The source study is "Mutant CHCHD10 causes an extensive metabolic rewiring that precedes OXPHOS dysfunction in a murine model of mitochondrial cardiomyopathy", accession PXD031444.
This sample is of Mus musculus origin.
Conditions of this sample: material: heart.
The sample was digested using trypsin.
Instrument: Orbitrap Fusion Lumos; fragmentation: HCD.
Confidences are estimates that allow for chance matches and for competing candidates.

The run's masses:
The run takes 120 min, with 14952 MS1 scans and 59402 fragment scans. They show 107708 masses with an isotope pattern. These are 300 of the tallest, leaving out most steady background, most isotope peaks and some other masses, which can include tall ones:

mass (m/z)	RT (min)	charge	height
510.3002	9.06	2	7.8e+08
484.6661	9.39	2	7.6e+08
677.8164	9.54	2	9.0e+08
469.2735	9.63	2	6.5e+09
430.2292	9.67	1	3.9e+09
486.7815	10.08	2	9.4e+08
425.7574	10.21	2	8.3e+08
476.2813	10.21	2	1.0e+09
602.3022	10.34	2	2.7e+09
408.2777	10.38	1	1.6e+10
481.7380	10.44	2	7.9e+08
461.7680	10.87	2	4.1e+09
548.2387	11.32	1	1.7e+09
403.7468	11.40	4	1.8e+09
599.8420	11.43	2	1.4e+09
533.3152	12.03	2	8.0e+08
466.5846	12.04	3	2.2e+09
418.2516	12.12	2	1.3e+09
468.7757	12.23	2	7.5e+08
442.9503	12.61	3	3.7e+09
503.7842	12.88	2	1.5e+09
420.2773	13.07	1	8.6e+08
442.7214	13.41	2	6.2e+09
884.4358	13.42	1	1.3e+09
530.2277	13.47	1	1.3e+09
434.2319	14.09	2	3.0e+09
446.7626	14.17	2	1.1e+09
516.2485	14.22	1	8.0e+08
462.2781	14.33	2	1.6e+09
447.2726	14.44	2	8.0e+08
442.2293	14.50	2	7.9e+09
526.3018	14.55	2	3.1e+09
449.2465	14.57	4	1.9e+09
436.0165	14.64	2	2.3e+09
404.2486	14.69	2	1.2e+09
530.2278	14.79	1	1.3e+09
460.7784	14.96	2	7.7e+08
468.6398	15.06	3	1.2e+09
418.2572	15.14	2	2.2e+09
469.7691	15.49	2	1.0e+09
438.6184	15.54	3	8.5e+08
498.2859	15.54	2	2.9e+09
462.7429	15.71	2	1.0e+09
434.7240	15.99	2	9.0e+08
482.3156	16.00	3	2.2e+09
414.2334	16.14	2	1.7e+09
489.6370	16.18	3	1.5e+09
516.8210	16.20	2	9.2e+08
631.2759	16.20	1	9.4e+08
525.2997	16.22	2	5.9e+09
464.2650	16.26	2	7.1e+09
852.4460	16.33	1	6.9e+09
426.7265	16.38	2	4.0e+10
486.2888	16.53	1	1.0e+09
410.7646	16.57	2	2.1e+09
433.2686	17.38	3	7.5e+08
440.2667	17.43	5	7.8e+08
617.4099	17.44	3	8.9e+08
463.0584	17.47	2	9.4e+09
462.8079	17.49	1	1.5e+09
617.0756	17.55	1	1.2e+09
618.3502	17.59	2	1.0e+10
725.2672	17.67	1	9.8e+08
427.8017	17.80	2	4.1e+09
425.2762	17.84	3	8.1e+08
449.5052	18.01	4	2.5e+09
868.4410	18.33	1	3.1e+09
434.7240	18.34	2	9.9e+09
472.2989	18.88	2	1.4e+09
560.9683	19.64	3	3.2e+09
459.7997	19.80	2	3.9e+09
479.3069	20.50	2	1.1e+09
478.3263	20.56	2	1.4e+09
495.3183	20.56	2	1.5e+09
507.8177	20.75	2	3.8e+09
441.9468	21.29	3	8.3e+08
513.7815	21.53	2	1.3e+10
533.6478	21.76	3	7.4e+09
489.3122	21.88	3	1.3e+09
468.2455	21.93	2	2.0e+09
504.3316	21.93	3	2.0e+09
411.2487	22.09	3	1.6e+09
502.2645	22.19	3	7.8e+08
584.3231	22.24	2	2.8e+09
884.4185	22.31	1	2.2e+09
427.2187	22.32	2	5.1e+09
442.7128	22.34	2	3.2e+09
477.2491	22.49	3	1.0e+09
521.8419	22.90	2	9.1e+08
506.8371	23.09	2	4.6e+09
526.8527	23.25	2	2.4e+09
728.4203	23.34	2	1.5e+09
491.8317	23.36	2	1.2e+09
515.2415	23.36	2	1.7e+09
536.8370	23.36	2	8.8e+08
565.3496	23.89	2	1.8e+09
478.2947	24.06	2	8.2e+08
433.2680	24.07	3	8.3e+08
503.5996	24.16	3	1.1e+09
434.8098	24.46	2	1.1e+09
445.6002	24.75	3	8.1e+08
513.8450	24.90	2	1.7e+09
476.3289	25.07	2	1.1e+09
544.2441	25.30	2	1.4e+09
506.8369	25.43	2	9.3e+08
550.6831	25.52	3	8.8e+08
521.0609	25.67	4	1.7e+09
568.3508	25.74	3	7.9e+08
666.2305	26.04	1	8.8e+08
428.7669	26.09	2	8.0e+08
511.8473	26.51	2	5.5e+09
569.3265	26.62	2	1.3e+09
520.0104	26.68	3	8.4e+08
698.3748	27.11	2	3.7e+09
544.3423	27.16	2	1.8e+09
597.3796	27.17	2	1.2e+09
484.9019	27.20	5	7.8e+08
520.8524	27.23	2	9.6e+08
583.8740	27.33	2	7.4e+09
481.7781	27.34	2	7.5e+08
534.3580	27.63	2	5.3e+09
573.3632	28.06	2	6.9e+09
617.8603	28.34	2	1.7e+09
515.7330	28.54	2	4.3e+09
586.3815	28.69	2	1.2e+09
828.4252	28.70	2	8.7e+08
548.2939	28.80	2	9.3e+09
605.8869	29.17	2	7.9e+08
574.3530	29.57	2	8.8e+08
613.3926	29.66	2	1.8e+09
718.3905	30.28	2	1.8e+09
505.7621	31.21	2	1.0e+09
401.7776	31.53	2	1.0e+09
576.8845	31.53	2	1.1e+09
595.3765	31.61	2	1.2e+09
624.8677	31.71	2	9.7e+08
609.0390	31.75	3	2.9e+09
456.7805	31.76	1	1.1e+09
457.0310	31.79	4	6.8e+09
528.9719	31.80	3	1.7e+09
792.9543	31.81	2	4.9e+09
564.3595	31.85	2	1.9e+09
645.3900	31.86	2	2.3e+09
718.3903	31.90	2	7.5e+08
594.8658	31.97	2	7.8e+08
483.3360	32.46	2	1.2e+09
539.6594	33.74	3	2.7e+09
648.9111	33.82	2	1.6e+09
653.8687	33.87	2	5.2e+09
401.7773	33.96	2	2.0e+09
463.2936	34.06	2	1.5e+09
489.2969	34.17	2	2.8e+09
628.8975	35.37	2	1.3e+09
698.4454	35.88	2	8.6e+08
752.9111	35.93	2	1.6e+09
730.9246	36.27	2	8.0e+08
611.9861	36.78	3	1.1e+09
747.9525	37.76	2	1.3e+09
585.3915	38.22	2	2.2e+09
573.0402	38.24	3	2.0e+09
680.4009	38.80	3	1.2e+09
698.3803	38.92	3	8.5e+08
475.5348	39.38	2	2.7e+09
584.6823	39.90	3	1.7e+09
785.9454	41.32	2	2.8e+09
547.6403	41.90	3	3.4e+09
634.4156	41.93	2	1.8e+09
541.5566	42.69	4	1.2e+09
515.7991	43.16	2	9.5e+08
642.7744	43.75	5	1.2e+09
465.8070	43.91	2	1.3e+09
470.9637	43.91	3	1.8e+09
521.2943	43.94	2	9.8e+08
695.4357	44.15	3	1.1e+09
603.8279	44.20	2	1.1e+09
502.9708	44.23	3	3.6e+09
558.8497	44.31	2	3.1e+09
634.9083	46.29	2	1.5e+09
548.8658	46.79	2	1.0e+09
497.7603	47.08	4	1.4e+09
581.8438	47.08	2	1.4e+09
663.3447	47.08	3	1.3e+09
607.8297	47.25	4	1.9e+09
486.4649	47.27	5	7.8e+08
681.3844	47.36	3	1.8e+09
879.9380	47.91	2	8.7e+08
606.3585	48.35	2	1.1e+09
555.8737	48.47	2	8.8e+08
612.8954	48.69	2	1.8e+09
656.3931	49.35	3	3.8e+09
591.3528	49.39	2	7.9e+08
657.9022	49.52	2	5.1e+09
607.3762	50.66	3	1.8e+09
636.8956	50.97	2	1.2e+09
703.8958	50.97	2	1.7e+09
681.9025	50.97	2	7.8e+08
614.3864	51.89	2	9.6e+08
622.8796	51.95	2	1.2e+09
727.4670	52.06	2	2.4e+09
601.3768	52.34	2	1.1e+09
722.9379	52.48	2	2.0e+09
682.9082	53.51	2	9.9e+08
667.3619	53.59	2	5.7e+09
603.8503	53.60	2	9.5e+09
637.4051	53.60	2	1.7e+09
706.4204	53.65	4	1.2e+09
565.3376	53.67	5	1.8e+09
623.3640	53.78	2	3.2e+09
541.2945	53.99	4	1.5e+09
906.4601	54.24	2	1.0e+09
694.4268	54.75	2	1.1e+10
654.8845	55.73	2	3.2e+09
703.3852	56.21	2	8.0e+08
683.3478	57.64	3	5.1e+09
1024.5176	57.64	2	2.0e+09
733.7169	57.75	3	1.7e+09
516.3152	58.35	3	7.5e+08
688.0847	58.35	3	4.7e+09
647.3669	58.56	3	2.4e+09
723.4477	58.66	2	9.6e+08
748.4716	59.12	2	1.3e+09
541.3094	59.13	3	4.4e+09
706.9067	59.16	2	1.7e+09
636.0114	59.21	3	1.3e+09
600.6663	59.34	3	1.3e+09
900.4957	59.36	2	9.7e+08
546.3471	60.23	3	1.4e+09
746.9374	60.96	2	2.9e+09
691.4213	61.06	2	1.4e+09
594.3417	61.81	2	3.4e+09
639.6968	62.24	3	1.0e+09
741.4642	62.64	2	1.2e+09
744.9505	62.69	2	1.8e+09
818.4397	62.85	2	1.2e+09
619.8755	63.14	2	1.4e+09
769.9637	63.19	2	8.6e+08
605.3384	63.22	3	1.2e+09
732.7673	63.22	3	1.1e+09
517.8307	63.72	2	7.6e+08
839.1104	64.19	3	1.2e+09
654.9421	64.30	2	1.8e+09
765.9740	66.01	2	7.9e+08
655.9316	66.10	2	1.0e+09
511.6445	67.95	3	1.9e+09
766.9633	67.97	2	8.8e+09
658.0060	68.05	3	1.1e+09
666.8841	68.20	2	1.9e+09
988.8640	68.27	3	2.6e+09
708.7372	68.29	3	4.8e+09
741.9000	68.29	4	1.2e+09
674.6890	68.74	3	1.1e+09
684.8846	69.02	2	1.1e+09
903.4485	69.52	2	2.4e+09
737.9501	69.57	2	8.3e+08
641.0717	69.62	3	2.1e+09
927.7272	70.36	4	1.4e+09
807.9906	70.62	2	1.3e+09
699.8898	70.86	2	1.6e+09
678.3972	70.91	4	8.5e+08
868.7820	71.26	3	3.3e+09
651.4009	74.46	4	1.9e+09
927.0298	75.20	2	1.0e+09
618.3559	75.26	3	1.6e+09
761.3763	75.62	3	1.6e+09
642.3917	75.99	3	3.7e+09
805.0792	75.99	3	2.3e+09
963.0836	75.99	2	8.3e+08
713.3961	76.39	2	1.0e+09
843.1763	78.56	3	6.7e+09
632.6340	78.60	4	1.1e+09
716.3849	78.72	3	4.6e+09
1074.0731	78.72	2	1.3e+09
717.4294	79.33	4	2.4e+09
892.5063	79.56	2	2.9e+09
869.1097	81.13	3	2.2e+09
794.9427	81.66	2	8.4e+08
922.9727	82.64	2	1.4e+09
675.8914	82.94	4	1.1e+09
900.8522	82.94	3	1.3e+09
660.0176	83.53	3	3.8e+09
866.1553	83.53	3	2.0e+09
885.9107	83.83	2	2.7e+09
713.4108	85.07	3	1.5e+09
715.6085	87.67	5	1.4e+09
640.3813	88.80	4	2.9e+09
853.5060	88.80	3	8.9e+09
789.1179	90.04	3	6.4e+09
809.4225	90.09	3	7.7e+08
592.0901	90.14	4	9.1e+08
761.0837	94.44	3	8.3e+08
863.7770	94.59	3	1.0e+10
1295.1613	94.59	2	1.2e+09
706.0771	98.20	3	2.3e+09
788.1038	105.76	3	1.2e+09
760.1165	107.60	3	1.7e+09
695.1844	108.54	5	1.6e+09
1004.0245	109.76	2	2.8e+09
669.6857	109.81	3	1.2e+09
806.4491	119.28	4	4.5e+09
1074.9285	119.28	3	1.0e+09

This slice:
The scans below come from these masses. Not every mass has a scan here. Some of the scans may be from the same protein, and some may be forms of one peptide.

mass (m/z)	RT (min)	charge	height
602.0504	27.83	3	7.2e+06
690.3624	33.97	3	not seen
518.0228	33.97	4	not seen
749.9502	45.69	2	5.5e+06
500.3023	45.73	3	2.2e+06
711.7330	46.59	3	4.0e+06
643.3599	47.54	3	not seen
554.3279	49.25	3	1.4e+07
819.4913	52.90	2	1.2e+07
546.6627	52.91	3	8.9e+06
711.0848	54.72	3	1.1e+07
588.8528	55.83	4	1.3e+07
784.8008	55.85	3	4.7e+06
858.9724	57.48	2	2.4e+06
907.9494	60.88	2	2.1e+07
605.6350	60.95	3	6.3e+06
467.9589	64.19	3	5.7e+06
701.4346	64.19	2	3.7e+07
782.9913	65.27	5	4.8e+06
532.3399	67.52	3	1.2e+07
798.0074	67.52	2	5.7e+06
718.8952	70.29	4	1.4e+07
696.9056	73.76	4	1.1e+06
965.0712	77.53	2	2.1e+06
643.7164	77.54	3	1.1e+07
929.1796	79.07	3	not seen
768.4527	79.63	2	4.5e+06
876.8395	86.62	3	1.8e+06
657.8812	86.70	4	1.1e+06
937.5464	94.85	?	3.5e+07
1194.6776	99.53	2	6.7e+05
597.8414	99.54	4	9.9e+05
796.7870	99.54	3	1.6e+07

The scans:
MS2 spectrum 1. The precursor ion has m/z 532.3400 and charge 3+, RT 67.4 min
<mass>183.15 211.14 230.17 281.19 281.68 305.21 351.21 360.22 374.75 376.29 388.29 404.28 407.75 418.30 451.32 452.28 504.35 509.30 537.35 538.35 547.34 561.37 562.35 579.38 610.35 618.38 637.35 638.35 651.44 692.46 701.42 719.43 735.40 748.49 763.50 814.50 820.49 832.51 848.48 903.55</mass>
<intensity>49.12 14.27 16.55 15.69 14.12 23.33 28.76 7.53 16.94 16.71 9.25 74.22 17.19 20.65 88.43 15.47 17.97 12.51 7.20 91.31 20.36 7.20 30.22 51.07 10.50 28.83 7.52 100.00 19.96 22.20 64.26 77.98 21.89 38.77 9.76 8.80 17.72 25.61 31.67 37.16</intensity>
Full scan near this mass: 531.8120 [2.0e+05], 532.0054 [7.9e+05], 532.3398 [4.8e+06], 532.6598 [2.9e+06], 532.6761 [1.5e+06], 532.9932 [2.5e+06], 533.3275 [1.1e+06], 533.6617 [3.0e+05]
Rank 1: [+304.2071]-LEATLALQK[+304.2071]
Assignment confidence: high
Assignments: 451.32 [y1], 579.38 [y2], 692.46 [y3], 763.50 [y4], 418.30 [b1], 547.34 [b2], 618.38 [b3], 719.43 [b4], 832.51 [b5], 903.55 [b6], 561.37 [y2-H2O], 562.35 [y2-NH3], 281.68 [y2-NH3++], 701.42 [b4-H2O], 814.50 [b5-H2O], 305.21 [cleaved tag]

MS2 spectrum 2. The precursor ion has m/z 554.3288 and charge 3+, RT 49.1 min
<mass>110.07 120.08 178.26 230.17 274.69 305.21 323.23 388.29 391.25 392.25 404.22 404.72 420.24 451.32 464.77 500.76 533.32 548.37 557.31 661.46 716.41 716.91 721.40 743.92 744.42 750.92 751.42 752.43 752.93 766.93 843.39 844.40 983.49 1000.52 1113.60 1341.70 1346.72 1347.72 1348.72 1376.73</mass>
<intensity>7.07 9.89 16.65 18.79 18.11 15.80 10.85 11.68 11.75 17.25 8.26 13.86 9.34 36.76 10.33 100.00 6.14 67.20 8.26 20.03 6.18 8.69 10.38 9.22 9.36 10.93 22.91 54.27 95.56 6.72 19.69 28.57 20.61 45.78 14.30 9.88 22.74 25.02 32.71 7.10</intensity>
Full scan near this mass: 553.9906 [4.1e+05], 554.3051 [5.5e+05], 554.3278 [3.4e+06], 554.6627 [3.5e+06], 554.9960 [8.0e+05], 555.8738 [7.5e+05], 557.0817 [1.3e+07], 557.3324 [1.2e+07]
Rank 1: [+304.2071]-YRNFDIPK[+304.2071]
Assignment confidence: fairly high
Assignments: 451.32 [y1], 548.37 [y2], 274.69 [y2++], 661.46 [y3], 1000.52 [b5], 500.76 [b5++], 1113.60 [b6], 557.31 [b6++], 721.40 [b3-NH3], 983.49 [b5-NH3], 120.08 [imm F], 305.21 [cleaved tag]

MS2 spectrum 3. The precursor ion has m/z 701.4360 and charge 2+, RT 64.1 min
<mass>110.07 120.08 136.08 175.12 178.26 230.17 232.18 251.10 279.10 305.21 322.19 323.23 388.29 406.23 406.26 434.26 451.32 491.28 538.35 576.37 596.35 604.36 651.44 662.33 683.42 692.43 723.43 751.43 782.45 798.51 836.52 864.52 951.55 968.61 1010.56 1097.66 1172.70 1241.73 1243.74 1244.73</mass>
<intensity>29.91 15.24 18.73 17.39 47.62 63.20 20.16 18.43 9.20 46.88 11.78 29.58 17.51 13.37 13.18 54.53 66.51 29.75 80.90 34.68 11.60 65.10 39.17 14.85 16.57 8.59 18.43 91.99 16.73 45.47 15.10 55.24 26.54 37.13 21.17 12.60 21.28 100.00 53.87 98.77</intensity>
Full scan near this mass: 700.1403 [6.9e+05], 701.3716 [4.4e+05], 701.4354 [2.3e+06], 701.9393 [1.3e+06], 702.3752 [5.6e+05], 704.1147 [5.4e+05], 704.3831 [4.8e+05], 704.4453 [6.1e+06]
Rank 1: [+304.2071]-EGLFLSK[+304.2071]
Assignment confidence: fairly high
Assignments: 451.32 [y1], 538.35 [y2], 651.44 [y3], 798.51 [y4], 968.61 [y6], 434.26 [b1], 491.28 [b2], 604.36 [b3], 751.43 [b4], 864.52 [b5], 951.55 [b6], 406.26 [a1], 576.37 [a3], 723.43 [a4], 836.52 [a5], 692.43 [parent-H2O++], 120.08 [imm F], 305.21 [cleaved tag]

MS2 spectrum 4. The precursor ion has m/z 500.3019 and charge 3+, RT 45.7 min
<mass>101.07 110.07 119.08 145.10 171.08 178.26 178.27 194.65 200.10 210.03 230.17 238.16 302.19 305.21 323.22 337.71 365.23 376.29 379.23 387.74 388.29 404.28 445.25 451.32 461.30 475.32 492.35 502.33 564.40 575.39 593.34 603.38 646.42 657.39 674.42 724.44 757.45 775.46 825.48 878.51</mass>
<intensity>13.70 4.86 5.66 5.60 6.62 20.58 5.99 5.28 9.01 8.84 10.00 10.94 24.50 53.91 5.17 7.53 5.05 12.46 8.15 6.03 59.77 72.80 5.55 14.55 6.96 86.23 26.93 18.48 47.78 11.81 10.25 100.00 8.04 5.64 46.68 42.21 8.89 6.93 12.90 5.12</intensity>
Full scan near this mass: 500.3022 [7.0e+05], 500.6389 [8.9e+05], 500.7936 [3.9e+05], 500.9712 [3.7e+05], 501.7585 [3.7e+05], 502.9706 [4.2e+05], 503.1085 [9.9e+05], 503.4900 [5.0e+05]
Rank 1: [+304.2071]-VAQATC[+57.0215]K[+304.2071]L
Assignment confidence: high
Assignments: 564.40 [y2], 724.44 [y3], 825.48 [y4], 404.28 [b1], 475.32 [b2], 603.38 [b3], 674.42 [b4], 775.46 [b5], 878.51 [y5-H2O], 657.39 [b4-NH3], 757.45 [b5-H2O], 376.29 [a1], 575.39 [a3], 646.42 [a4], 200.10 [internal AQ], 593.34 [internal C[+57.0215]K[+304.2071]], 101.07 [imm Q], 305.21 [cleaved tag]

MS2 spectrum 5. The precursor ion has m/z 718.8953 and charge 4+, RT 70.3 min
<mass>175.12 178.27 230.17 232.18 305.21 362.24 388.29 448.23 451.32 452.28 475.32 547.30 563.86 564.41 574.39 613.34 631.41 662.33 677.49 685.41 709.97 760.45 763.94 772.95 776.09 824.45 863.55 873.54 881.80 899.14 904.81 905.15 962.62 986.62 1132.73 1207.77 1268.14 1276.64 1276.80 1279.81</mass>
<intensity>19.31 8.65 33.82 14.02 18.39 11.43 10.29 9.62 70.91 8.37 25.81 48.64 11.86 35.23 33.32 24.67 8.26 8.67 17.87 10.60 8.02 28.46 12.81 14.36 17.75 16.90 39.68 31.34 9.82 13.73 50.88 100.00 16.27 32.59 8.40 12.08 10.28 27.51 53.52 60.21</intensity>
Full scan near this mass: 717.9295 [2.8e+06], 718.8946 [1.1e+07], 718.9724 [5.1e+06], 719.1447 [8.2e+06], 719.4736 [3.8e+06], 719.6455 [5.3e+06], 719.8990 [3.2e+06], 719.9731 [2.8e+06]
Rank 1: [+304.2071]-FK[+304.2071]LEENYDMK[+304.2071]DVLC[+57.0215]R
Assignment confidence: high
Assignments: 175.12 [y1], 448.23 [y3], 547.30 [y4], 662.33 [y5], 613.34 [y7++], 452.28 [b1], 563.86 [b4++], 685.41 [b6++], 824.45 [b8++], 776.09 [b11+++], 305.21 [cleaved tag]
Likely co-fragmented peptide: [+304.2071]-GLVGEIIK[+304.2071], 2+, precursor 718.97. Ions: 451.32 [y1], 475.32 [b2], 564.41 [y2], 574.39 [b3], 631.41 [b4], 677.49 [y3], 760.45 [b5], 863.55 [y5], 873.54 [b6], 962.62 [y6], 986.62 [b7]

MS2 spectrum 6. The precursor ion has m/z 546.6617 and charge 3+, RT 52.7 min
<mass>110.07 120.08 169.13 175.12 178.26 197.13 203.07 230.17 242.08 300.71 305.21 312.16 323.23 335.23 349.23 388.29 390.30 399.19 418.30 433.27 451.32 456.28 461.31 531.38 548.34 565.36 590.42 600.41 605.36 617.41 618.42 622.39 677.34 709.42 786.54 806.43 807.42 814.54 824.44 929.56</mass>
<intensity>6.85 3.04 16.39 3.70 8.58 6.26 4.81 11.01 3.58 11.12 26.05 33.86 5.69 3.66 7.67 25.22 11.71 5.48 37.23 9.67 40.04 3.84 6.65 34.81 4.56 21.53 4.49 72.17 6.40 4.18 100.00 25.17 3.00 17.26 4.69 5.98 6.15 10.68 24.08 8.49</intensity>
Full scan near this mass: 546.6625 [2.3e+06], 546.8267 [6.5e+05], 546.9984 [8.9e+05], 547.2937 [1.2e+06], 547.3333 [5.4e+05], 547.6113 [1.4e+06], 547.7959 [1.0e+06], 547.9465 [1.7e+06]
Rank 1: [+304.2071]-ILSPVDSGNK[+304.2071]
Assignment confidence: high
Assignments: 451.32 [y1], 565.36 [y2], 622.39 [y3], 709.42 [y4], 824.44 [y5], 418.30 [b1], 531.38 [b2], 618.42 [b3], 814.54 [b5], 929.56 [b6], 548.34 [y2-NH3], 605.36 [y3-NH3], 806.43 [y5-H2O], 807.42 [y5-NH3], 600.41 [b3-H2O], 390.30 [a1], 590.42 [a3], 786.54 [a5], 169.13 [internal PV-CO], 197.13 [internal PV], 203.07 [internal DS], 312.16 [internal PVD], 399.19 [internal SPVD], 305.21 [cleaved tag]

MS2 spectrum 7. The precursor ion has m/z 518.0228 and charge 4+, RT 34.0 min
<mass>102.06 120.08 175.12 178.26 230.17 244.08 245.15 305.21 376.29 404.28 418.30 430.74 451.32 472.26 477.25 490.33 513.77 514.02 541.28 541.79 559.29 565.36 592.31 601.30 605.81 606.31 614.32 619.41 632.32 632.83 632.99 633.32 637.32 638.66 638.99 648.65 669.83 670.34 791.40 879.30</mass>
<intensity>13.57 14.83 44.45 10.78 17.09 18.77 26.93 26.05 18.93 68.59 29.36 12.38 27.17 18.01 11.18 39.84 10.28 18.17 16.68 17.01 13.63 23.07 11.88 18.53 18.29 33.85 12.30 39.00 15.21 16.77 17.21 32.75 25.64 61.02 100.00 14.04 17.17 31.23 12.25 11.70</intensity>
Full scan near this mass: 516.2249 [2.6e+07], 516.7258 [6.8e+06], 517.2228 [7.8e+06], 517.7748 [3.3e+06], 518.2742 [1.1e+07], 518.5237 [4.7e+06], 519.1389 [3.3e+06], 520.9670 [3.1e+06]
Rank 1: [+304.2071]-SEREFQEQLESARR
Assignment confidence: high
Assignments: 175.12 [y1], 245.15 [y4++], 477.25 [b5++], 541.28 [b6++], 605.81 [b7++], 669.83 [b8++], 472.26 [y4-NH3], 601.30 [y5-NH3], 513.77 [parent-NH3++++], 102.06 [imm E], 120.08 [imm F], 305.21 [cleaved tag], 514.02 [parent-NH3++++ isotope], 541.79 [b6++ isotope]

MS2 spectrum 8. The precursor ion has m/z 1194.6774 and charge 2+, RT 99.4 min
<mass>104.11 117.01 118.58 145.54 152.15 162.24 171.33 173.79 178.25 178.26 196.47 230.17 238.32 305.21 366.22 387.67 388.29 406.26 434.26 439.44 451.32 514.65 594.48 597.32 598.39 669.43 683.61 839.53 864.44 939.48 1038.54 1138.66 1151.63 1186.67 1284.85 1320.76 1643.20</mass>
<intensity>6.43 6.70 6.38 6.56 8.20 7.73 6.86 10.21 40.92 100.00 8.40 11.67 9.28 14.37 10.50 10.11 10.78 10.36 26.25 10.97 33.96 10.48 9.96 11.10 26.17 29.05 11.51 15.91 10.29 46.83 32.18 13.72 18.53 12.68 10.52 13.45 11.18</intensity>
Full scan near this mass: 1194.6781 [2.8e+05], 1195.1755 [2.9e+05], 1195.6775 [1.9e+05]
Rank 1: [+304.2071]-EYGGLDVLVNNAGIAFK[+304.2071]
Assignment confidence: high
Assignments: 451.32 [y1], 598.39 [y2], 669.43 [y3], 839.53 [y5], 1138.66 [y8], 434.26 [b1], 597.32 [b2], 939.48 [b6], 1038.54 [b7], 1151.63 [b8], 406.26 [a1], 305.21 [cleaved tag]

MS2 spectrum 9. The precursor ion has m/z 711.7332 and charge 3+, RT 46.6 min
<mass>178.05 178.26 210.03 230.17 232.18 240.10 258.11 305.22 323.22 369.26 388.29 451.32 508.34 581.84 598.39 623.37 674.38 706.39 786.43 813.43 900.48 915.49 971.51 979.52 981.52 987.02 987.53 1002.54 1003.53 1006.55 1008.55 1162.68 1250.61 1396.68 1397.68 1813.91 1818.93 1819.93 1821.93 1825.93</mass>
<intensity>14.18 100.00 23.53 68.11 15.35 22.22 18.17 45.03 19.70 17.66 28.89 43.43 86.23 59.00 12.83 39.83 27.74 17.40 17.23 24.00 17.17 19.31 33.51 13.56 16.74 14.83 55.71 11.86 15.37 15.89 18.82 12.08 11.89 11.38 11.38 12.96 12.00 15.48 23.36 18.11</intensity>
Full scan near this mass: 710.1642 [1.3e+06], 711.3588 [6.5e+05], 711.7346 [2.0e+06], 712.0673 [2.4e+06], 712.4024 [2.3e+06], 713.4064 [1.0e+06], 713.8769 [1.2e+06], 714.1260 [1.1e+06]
Rank 1: [+304.2071]-K[+304.2071]FYDANYDGK[+304.2071]
Assignment confidence: high
Assignments: 451.32 [y1], 508.34 [y2], 623.37 [y3], 786.43 [y4], 900.48 [y5], 971.51 [y6], 1396.68 [y9], 369.26 [b1++], 1162.68 [b4], 581.84 [b4++], 674.38 [b6++], 813.43 [b8++], 305.22 [cleaved tag], 1397.68 [y9 isotope]

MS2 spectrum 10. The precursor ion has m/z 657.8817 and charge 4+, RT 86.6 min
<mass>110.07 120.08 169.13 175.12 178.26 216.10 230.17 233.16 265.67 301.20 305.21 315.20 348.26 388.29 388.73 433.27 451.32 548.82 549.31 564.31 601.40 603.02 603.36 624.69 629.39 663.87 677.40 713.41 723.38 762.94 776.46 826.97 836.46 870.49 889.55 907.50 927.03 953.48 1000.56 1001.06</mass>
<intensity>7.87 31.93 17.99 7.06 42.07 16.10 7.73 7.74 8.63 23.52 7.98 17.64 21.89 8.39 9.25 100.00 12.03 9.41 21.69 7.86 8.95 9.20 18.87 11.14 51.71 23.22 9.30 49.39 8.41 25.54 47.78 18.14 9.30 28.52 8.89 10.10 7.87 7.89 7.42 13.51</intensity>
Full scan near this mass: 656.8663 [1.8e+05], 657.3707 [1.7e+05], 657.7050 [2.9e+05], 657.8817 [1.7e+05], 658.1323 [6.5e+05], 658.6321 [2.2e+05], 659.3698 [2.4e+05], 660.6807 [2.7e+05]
Rank 1: [+304.2071]-QPVFISQVVTEK[+304.2071]DFLNR
Assignment confidence: high
Assignments: 175.12 [y1], 549.31 [y4], 548.82 [y6++], 663.87 [y8++], 713.41 [y9++], 762.94 [y10++], 826.97 [y11++], 870.49 [y12++], 927.03 [y13++], 1000.56 [y14++], 433.27 [b1], 629.39 [b3], 776.46 [b4], 889.55 [b5], 601.40 [a3], 216.10 [internal SQ], 120.08 [imm F], 305.21 [cleaved tag], 1001.06 [y14++ isotope]

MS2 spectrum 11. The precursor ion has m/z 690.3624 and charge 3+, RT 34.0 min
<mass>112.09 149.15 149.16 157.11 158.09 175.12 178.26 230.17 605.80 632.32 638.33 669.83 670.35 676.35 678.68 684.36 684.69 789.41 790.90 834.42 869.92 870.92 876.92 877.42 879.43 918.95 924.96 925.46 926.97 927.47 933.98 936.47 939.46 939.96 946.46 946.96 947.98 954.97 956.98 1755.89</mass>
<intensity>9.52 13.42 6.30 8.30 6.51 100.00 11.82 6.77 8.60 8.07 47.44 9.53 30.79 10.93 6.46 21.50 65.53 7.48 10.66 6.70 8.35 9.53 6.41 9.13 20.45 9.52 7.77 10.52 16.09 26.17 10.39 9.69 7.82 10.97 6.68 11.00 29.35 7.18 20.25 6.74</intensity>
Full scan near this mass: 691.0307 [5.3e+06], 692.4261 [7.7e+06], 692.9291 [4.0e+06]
The same neutral mass as scan 7, in a different charge state and at about the same time. Shared peaks include that scan's b7++, b8++ and y1.
Rank 1: [+304.2071]-SEREFQEQLESARR
Assignment confidence: high
Assignments: 175.12 [y1], 632.32 [y10++], 605.80 [b7++], 669.83 [b8++], 790.90 [b10++], 834.42 [b11++], 869.92 [b12++], 947.98 [b13++], 157.11 [y1-H2O], 158.09 [y1-NH3], 789.41 [b4-NH3], 936.47 [b5-NH3], 939.46 [b13-NH3++], 684.36 [parent-H2O+++], 684.69 [parent-NH3+++], 112.09 [imm R-NH3], 939.96 [b13-NH3++ isotope]

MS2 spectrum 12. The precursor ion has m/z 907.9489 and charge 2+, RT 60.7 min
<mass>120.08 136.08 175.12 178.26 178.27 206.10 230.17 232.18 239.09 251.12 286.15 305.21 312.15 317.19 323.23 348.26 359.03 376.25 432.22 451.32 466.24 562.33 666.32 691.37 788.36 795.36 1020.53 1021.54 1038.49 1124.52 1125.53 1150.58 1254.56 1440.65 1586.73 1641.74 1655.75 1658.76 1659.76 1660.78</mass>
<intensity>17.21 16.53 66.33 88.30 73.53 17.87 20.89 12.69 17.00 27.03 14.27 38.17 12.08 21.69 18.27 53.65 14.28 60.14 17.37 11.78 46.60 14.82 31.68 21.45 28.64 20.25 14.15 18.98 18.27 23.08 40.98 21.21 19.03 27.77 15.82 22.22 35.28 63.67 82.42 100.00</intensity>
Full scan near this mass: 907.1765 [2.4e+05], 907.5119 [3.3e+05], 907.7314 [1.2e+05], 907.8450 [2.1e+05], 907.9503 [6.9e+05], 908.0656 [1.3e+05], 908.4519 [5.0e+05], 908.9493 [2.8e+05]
Rank 1: [+304.2071]-AWESLEEAEYQR
Assignment confidence: high
Assignments: 175.12 [y1], 466.24 [y3], 666.32 [y5], 795.36 [y6], 1124.52 [y9], 376.25 [b1], 562.33 [b2], 691.37 [b3], 1020.53 [b6], 286.15 [y2-NH3], 348.26 [a1], 136.08 [imm Y], 305.21 [cleaved tag]

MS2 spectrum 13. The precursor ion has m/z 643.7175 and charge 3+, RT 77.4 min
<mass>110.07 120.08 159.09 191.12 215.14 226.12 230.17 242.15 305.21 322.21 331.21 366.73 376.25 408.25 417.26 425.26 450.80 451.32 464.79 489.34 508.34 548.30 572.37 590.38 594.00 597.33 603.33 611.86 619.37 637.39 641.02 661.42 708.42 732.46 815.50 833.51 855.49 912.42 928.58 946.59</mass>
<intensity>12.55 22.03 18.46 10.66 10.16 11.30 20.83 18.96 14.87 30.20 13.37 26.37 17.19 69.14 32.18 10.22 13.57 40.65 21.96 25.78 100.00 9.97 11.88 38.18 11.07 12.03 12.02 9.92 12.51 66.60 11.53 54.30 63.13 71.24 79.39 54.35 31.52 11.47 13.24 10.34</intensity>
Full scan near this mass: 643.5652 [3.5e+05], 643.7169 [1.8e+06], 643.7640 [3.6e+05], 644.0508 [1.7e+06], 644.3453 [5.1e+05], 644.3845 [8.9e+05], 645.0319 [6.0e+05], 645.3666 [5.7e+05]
Rank 1: [+304.2071]-AITAATLQFAEGK[+304.2071]
Assignment confidence: high
Assignments: 451.32 [y1], 508.34 [y2], 637.39 [y3], 708.42 [y4], 855.49 [y5], 376.25 [b1], 489.34 [b2], 590.38 [b3], 661.42 [b4], 732.46 [b5], 833.51 [b6], 946.59 [b7], 619.37 [y3-H2O], 572.37 [b3-H2O], 815.50 [b6-H2O], 928.58 [b7-H2O], 215.14 [internal IT], 242.15 [internal LQ], 120.08 [imm F], 305.21 [cleaved tag]

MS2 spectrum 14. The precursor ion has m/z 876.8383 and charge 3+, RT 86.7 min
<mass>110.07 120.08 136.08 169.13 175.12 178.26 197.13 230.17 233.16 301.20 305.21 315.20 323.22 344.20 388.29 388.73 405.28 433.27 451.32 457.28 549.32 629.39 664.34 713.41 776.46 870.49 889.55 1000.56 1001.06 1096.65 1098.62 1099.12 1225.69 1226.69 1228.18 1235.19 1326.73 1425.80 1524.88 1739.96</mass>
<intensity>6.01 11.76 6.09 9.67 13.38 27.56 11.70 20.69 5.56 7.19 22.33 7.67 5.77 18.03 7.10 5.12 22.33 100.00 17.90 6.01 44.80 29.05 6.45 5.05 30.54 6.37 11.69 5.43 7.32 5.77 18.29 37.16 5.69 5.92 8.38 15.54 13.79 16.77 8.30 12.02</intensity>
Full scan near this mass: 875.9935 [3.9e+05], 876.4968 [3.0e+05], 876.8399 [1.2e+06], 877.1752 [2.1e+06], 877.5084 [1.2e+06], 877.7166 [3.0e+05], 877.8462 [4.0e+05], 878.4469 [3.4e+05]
The same neutral mass as scan 10, at another charge and at about the same time. The peaks in common include scan 10's b3, b4, b5, y1, y4, y9++, y12++ and y14++.
Rank 1: [+304.2071]-QPVFISQVVTEK[+304.2071]DFLNR
Assignment confidence: high
Assignments: 175.12 [y1], 549.32 [y4], 664.34 [y5], 1096.65 [y6], 1225.69 [y7], 1326.73 [y8], 1425.80 [y9], 713.41 [y9++], 1524.88 [y10], 1739.96 [y12], 870.49 [y12++], 1000.56 [y14++], 1098.62 [y16++], 433.27 [b1], 629.39 [b3], 776.46 [b4], 889.55 [b5], 405.28 [a1], 169.13 [internal PV-CO], 197.13 [internal PV], 344.20 [internal PVF], 457.28 [internal PVFI], 120.08 [imm F], 305.21 [cleaved tag], 1001.06 [y14++ isotope], 1099.12 [y16++ isotope], 1226.69 [y7 isotope]

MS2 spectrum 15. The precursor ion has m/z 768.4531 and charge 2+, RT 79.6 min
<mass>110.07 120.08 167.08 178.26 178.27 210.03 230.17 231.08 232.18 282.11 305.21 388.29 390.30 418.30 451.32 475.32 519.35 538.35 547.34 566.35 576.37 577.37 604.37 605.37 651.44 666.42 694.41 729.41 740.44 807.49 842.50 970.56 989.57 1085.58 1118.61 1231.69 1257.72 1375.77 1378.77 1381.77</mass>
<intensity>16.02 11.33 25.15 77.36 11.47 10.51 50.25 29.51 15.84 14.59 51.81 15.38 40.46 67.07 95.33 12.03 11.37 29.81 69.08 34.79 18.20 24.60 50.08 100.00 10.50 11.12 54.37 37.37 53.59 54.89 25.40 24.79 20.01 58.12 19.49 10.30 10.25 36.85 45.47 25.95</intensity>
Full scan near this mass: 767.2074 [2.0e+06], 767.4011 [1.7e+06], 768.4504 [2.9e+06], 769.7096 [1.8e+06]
Rank 1: [+304.2071]-LEFLYDK[+304.2071]
Assignment confidence: high
Assignments: 451.32 [y1], 566.35 [y2], 729.41 [y3], 842.50 [y4], 989.57 [y5], 1118.61 [y6], 418.30 [b1], 547.34 [b2], 694.41 [b3], 807.49 [b4], 970.56 [b5], 1085.58 [b6], 390.30 [a1], 519.35 [a2], 666.42 [a3], 120.08 [imm F], 305.21 [cleaved tag]

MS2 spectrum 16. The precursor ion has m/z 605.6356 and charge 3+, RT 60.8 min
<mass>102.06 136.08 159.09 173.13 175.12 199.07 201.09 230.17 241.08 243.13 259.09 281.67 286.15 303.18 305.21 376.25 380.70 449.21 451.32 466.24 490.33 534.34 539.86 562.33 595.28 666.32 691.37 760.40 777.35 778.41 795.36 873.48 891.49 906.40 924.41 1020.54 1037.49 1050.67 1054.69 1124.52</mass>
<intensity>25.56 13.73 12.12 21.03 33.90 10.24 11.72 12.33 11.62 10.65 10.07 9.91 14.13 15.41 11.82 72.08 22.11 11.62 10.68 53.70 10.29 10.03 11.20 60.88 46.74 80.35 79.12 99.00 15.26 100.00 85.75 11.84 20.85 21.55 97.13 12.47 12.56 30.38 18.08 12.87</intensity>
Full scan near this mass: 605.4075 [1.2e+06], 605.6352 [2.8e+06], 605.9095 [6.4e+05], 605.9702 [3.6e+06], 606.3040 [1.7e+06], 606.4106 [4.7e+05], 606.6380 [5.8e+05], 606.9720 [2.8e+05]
The same neutral mass as scan 12, in a different charge state and at about the same time. Recurring here: that scan's b2, b3, b6, y1, y3, y5, y6 and y9.
Rank 1: [+304.2071]-AWESLEEAEYQR
Assignment confidence: high
Assignments: 175.12 [y1], 303.18 [y2], 466.24 [y3], 595.28 [y4], 666.32 [y5], 795.36 [y6], 924.41 [y7], 1037.49 [y8], 1124.52 [y9], 376.25 [b1], 562.33 [b2], 691.37 [b3], 778.41 [b4], 891.49 [b5], 1020.54 [b6], 286.15 [y2-NH3], 449.21 [y3-NH3], 906.40 [y7-H2O], 760.40 [b4-H2O], 873.48 [b5-H2O], 534.34 [a2], 201.09 [internal EA], 241.08 [internal EE-H2O], 243.13 [internal LE], 259.09 [internal EE], 102.06 [imm E], 136.08 [imm Y], 159.09 [imm W], 305.21 [cleaved tag]

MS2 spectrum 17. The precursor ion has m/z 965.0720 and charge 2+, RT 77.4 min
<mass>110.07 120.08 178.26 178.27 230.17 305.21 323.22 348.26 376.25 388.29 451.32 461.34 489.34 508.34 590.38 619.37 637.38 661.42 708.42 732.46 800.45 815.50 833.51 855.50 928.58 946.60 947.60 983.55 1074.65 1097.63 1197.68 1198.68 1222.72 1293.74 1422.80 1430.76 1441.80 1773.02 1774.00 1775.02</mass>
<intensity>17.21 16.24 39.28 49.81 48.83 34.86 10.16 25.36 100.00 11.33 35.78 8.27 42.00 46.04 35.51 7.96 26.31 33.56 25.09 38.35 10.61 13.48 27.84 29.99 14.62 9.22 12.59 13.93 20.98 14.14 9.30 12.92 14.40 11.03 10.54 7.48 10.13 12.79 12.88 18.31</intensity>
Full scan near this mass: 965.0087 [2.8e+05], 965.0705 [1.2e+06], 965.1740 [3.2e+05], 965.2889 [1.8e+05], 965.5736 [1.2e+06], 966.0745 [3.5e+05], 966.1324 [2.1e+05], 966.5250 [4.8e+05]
The same neutral mass as scan 13, in a different charge state and at about the same time. The peaks in common include that scan's b5, b6, b7, y1, y2, y3, y4 and y5.
Rank 1: [+304.2071]-AITAATLQFAEGK[+304.2071]
Assignment confidence: high
Assignments: 451.32 [y1], 508.34 [y2], 637.38 [y3], 708.42 [y4], 855.50 [y5], 983.55 [y6], 1197.68 [y8], 376.25 [b1], 489.34 [b2], 590.38 [b3], 661.42 [b4], 732.46 [b5], 833.51 [b6], 946.60 [b7], 1074.65 [b8], 619.37 [y3-H2O], 1422.80 [y11-H2O], 815.50 [b6-H2O], 928.58 [b7-H2O], 348.26 [a1], 461.34 [a2], 120.08 [imm F], 305.21 [cleaved tag], 1198.68 [y8 isotope]

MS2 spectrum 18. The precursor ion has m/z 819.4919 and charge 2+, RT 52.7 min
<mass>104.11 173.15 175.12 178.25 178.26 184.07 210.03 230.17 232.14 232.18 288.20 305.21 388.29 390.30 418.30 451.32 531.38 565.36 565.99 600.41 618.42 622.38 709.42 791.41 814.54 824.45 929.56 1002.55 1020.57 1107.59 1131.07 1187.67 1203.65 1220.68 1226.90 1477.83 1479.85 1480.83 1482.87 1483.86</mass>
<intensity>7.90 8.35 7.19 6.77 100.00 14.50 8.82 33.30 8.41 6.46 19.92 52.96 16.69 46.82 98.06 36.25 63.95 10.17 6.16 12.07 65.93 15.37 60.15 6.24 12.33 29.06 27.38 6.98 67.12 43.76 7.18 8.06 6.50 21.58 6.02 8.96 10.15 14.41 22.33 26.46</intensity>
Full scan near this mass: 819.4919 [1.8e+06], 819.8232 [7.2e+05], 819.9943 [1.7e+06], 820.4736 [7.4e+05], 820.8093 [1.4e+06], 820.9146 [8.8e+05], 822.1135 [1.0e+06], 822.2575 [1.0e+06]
Same neutral mass as scan 6, at another charge and at about the same time. Recurring here: scan 6's b3, b5, b6, y1, y2, y3, y4 and y5.
Rank 1: [+304.2071]-ILSPVDSGNK[+304.2071]
Assignment confidence: high
Assignments: 451.32 [y1], 565.36 [y2], 622.38 [y3], 709.42 [y4], 824.45 [y5], 1020.57 [y7], 1107.59 [y8], 1220.68 [y9], 418.30 [b1], 531.38 [b2], 618.42 [b3], 814.54 [b5], 929.56 [b6], 1187.67 [b9], 1002.55 [y7-H2O], 1203.65 [y9-NH3], 600.41 [b3-H2O], 390.30 [a1], 305.21 [cleaved tag]

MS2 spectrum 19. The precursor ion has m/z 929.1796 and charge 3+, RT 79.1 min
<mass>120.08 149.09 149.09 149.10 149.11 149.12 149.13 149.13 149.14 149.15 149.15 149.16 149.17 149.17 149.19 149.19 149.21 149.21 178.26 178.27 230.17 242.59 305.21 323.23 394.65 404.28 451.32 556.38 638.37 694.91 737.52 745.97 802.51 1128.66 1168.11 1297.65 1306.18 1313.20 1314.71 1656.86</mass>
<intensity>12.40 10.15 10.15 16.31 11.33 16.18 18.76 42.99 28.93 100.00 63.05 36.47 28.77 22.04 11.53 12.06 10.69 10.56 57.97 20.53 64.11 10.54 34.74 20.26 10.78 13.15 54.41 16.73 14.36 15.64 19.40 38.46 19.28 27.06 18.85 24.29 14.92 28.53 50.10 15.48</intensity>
Rank 1: [+304.2071]-K[+304.2071]FEDFLVSMENNRDK[+304.2071] picked at isotope +1
Assignment confidence: fairly high
Assignments: 451.32 [y1], 1297.65 [y8], 1656.86 [y11], 737.52 [b1], 1128.66 [b4], 638.37 [b5++], 694.91 [b6++], 120.08 [imm F], 305.21 [cleaved tag]

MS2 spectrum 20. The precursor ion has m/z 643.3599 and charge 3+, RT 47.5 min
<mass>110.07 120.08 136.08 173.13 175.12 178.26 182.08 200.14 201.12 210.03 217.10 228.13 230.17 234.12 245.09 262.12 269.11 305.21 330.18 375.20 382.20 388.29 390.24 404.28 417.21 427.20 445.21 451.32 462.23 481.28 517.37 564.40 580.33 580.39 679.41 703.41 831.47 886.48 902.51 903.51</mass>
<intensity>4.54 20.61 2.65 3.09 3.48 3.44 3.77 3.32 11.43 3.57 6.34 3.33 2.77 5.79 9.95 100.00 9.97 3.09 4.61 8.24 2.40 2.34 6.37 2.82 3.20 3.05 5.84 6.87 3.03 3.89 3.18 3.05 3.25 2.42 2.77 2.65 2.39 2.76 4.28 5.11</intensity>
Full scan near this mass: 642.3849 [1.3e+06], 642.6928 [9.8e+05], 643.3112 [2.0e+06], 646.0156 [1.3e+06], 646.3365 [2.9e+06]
Rank 1: [+304.2071]-FAGVM[+15.9949]QAAQAASISVR picked at isotope +1
Assignment confidence: medium
Assignments: 175.12 [y1], 703.41 [y7], 831.47 [y8], 902.51 [y9], 679.41 [b4], 120.08 [imm F], 305.21 [cleaved tag], 903.51 [y9 isotope]

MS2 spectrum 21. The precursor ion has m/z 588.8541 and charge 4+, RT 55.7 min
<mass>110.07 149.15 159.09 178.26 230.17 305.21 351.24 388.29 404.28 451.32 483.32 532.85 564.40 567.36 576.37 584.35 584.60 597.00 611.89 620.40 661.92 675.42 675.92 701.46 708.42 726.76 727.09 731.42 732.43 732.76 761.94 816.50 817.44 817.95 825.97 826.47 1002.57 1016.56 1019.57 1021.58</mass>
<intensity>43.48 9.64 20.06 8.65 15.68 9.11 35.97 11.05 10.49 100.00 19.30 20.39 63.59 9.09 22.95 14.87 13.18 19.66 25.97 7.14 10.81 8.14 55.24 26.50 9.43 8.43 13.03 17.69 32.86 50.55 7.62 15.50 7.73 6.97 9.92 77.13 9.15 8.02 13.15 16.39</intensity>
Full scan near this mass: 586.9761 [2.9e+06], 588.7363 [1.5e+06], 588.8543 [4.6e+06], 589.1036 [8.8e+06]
Rank 1: [+304.2071]-VK[+304.2071]EVSAQWDHLK[+304.2071]
Assignment confidence: high
Assignments: 451.32 [y1], 564.40 [y2], 701.46 [y3], 351.24 [y3++], 1002.57 [y5], 404.28 [b1], 483.32 [b3++], 532.85 [b4++], 576.37 [b5++], 611.89 [b6++], 675.92 [b7++], 826.47 [b9++], 597.00 [b10+++], 567.36 [b5-H2O++], 584.35 [parent-H2O++++], 584.60 [parent-NH3++++], 110.07 [imm H], 159.09 [imm W], 305.21 [cleaved tag]

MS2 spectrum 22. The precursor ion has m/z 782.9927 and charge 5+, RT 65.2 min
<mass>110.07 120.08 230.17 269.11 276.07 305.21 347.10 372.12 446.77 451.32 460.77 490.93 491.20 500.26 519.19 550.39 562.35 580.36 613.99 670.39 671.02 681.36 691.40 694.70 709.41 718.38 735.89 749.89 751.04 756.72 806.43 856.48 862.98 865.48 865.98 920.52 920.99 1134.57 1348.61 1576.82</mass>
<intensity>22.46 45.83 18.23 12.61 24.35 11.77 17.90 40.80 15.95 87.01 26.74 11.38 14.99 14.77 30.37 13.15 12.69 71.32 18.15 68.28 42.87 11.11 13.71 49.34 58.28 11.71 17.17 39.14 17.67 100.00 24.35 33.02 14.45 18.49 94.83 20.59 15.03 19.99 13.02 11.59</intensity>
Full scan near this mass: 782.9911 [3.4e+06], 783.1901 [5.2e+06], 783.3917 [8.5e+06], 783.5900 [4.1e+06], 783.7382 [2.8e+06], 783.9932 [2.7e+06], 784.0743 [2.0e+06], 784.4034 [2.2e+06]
Rank 1: [+304.2071]-HIDIHPENTHILDGNAADLQAEC[+57.0215]DAFEEK[+304.2071]
Assignment confidence: high
Assignments: 451.32 [y1], 580.36 [y2], 709.41 [y3], 856.48 [y4], 670.39 [b3], 460.77 [b5++], 681.36 [b9++], 749.89 [b10++], 500.26 [b10+++], 806.43 [b11++], 862.98 [b12++], 613.99 [b13+++], 671.02 [b15+++], 694.70 [b16+++], 718.38 [b17+++], 1134.57 [b18++], 756.72 [b18+++], 562.35 [y2-H2O], 691.40 [y3-H2O], 276.07 [internal C[+57.0215]D], 347.10 [internal C[+57.0215]DA], 110.07 [imm H], 120.08 [imm F], 305.21 [cleaved tag]

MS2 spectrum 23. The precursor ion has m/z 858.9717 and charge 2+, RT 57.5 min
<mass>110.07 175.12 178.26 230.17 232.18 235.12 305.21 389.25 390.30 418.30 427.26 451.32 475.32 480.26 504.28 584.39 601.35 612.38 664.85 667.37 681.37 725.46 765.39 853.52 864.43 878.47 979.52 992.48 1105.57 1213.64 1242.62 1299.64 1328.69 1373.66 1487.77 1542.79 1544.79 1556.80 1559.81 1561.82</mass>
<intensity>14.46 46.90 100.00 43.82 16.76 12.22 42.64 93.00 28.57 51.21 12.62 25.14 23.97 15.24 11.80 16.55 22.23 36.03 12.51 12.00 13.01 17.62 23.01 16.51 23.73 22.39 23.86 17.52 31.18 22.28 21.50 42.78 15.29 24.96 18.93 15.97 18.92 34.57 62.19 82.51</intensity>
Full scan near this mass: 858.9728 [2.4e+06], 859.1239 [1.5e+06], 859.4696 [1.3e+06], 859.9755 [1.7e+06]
Rank 1: [+304.2071]-LGHLQSSWDTLR
Assignment confidence: high
Assignments: 175.12 [y1], 389.25 [y3], 504.28 [y4], 864.43 [y7], 992.48 [y8], 1105.57 [y9], 1242.62 [y10], 1299.64 [y11], 418.30 [b1], 475.32 [b2], 612.38 [b3], 725.46 [b4], 853.52 [b5], 1328.69 [b9], 664.85 [b9++], 390.30 [a1], 584.39 [a3], 110.07 [imm H], 305.21 [cleaved tag]

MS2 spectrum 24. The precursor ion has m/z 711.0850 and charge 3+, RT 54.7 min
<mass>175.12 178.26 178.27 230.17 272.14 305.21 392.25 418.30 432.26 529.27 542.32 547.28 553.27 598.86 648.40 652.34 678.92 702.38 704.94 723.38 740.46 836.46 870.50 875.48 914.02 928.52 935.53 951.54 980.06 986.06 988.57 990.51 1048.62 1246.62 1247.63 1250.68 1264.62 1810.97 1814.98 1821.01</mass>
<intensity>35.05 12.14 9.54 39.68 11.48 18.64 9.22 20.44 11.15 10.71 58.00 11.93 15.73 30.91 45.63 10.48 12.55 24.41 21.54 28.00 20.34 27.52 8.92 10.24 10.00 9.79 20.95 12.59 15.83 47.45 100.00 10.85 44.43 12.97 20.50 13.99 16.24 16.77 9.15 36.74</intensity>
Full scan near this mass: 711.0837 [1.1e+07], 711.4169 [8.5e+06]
Rank 1: [+304.2071]-SGK[+304.2071]SDIVIAVTYNR
Assignment confidence: high
Assignments: 175.12 [y1], 553.27 [y4], 652.34 [y5], 723.38 [y6], 836.46 [y7], 935.53 [y8], 1048.62 [y9], 1250.68 [y11], 870.50 [y13++], 392.25 [b1], 542.32 [b5++], 598.86 [b6++], 648.40 [b7++], 704.94 [b8++], 740.46 [b9++], 272.14 [y2-NH3], 305.21 [cleaved tag]

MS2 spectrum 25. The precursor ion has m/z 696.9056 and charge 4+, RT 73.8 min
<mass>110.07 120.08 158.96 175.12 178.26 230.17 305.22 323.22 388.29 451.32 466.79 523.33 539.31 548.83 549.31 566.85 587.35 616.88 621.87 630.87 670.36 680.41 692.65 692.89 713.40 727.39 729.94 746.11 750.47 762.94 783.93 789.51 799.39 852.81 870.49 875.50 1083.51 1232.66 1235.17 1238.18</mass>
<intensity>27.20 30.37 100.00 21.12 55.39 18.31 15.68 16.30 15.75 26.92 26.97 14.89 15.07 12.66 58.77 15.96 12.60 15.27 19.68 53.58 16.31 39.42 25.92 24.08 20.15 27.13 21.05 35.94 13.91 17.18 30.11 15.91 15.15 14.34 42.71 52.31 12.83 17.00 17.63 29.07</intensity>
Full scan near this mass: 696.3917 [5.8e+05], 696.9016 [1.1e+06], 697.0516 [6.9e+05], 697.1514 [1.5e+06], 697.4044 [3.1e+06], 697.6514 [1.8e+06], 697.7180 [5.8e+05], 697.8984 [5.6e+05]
Against scan 10, the neutral mass is about 156.10 Da heavier. Shared peaks include scan 10's y1, y4, y6++, y9++, y10++ and y12++.
Rank 1: [+304.2071]-RQPVFISQVVTEK[+304.2071]DFLNR
Assignment confidence: high
Assignments: 175.12 [y1], 549.31 [y4], 548.83 [y6++], 713.40 [y9++], 762.94 [y10++], 870.49 [y12++], 466.79 [b5++], 523.33 [b6++], 566.85 [b7++], 630.87 [b8++], 680.41 [b9++], 729.94 [b10++], 746.11 [b14+++], 621.87 [b8-H2O++], 692.65 [parent-NH3++++], 120.08 [imm F], 305.22 [cleaved tag], 692.89 [parent-NH3++++ isotope]

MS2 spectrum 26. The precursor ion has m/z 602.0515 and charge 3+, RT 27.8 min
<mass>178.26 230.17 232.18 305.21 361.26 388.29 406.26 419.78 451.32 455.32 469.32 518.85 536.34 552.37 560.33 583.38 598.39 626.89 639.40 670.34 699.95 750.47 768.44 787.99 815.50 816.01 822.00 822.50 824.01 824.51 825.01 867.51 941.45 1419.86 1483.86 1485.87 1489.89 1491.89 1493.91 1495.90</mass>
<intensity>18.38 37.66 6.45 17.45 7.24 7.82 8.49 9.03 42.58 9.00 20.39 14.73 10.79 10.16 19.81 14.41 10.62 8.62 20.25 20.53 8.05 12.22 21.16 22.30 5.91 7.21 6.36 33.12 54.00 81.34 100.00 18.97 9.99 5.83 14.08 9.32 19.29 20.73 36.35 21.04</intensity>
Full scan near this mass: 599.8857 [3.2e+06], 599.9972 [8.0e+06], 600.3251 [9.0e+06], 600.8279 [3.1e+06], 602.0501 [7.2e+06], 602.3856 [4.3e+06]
Rank 1: [+304.2071]-TK[+304.2071]VVESTK[+304.2071]
Assignment confidence: high
Assignments: 451.32 [y1], 552.37 [y2], 639.40 [y3], 768.44 [y4], 867.51 [y5], 699.95 [y7++], 406.26 [b1], 419.78 [b2++], 469.32 [b3++], 518.85 [b4++], 583.38 [b5++], 626.89 [b6++], 305.21 [cleaved tag]

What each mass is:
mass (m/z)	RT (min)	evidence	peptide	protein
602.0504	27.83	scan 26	[+304.2071]-TK[+304.2071]VVESTK[+304.2071]	Sptb
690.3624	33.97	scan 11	[+304.2071]-SEREFQEQLESARR	Mccc1
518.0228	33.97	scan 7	[+304.2071]-SEREFQEQLESARR	Mccc1
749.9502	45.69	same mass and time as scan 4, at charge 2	[+304.2071]-VAQATC[+57.0215]K[+304.2071]L	Hmgcl
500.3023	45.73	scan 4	[+304.2071]-VAQATC[+57.0215]K[+304.2071]L	Hmgcl
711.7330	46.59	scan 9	[+304.2071]-K[+304.2071]FYDANYDGK[+304.2071]	Mapre2
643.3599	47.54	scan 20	[+304.2071]-FAGVM[+15.9949]QAAQAASISVR picked at isotope +1 (uncertain)	Hmgcl, if the peptide is right
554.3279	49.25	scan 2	[+304.2071]-YRNFDIPK[+304.2071]	Clic4
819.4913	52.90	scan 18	[+304.2071]-ILSPVDSGNK[+304.2071]	Sptb
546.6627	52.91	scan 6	[+304.2071]-ILSPVDSGNK[+304.2071]	Sptb
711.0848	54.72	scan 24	[+304.2071]-SGK[+304.2071]SDIVIAVTYNR	Mccc1
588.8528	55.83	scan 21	[+304.2071]-VK[+304.2071]EVSAQWDHLK[+304.2071]	Sptb
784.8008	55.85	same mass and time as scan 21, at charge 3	[+304.2071]-VK[+304.2071]EVSAQWDHLK[+304.2071]	Sptb
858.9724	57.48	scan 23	[+304.2071]-LGHLQSSWDTLR	Sptb
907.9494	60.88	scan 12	[+304.2071]-AWESLEEAEYQR	Sptb
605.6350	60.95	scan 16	[+304.2071]-AWESLEEAEYQR	Sptb
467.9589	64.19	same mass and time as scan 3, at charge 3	[+304.2071]-EGLFLSK[+304.2071]	Serpinb6b
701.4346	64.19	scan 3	[+304.2071]-EGLFLSK[+304.2071]	Serpinb6b
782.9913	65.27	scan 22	[+304.2071]-HIDIHPENTHILDGNAADLQAEC[+57.0215]DAFEEK[+304.2071]	Gnpda1
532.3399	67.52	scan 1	[+304.2071]-LEATLALQK[+304.2071]	Sptb
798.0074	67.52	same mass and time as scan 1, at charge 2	[+304.2071]-LEATLALQK[+304.2071]	Sptb
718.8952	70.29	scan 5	[+304.2071]-FK[+304.2071]LEENYDMK[+304.2071]DVLC[+57.0215]R	Serpinb6b
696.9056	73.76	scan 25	[+304.2071]-RQPVFISQVVTEK[+304.2071]DFLNR	Sec31a
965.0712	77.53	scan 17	[+304.2071]-AITAATLQFAEGK[+304.2071]	Sptb
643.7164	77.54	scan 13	[+304.2071]-AITAATLQFAEGK[+304.2071]	Sptb
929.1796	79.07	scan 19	[+304.2071]-K[+304.2071]FEDFLVSMENNRDK[+304.2071] picked at isotope +1	Sptb
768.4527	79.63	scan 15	[+304.2071]-LEFLYDK[+304.2071]	Sec31a
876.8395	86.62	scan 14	[+304.2071]-QPVFISQVVTEK[+304.2071]DFLNR	Sec31a
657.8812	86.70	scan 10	[+304.2071]-QPVFISQVVTEK[+304.2071]DFLNR	Sec31a
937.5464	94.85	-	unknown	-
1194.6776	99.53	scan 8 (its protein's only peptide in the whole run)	[+304.2071]-EYGGLDVLVNNAGIAFK[+304.2071]	Cbr1 (rests on one peptide)
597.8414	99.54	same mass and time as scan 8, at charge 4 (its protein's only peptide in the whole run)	[+304.2071]-EYGGLDVLVNNAGIAFK[+304.2071]	Cbr1 (rests on one peptide)
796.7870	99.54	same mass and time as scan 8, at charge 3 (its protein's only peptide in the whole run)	[+304.2071]-EYGGLDVLVNNAGIAFK[+304.2071]	Cbr1 (rests on one peptide)

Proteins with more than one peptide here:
- Scans 1, 6, 12, 13, 16, 17, 18, 19, 21, 23 and 26: 8 peptides of Spectrin beta chain, erythrocytic (Sptb, P15508). These scans cover residues 395-406, 516-524, 578-590, 710-721, 966-973, 1201-1225 and 1551-1562 of its 2128 residues.
- Scans 3 and 5: 2 peptides of NK13 (Serpinb6b, O08804). These scans cover residues 276-290 and 311-317 of its 377 residues.
- Scans 7, 11 and 24: 2 peptides of Methylcrotonoyl-CoA carboxylase subunit alpha, mitochondrial (Mccc1, Q99MR8). These scans cover residues 216-229 and 553-566 of its 717 residues.
- Scans 10, 14, 15 and 25: 3 peptides of Protein transport protein Sec31A (Sec31a, Q3UPL0). These scans cover residues 423-440 and 1160-1166 of its 1230 residues.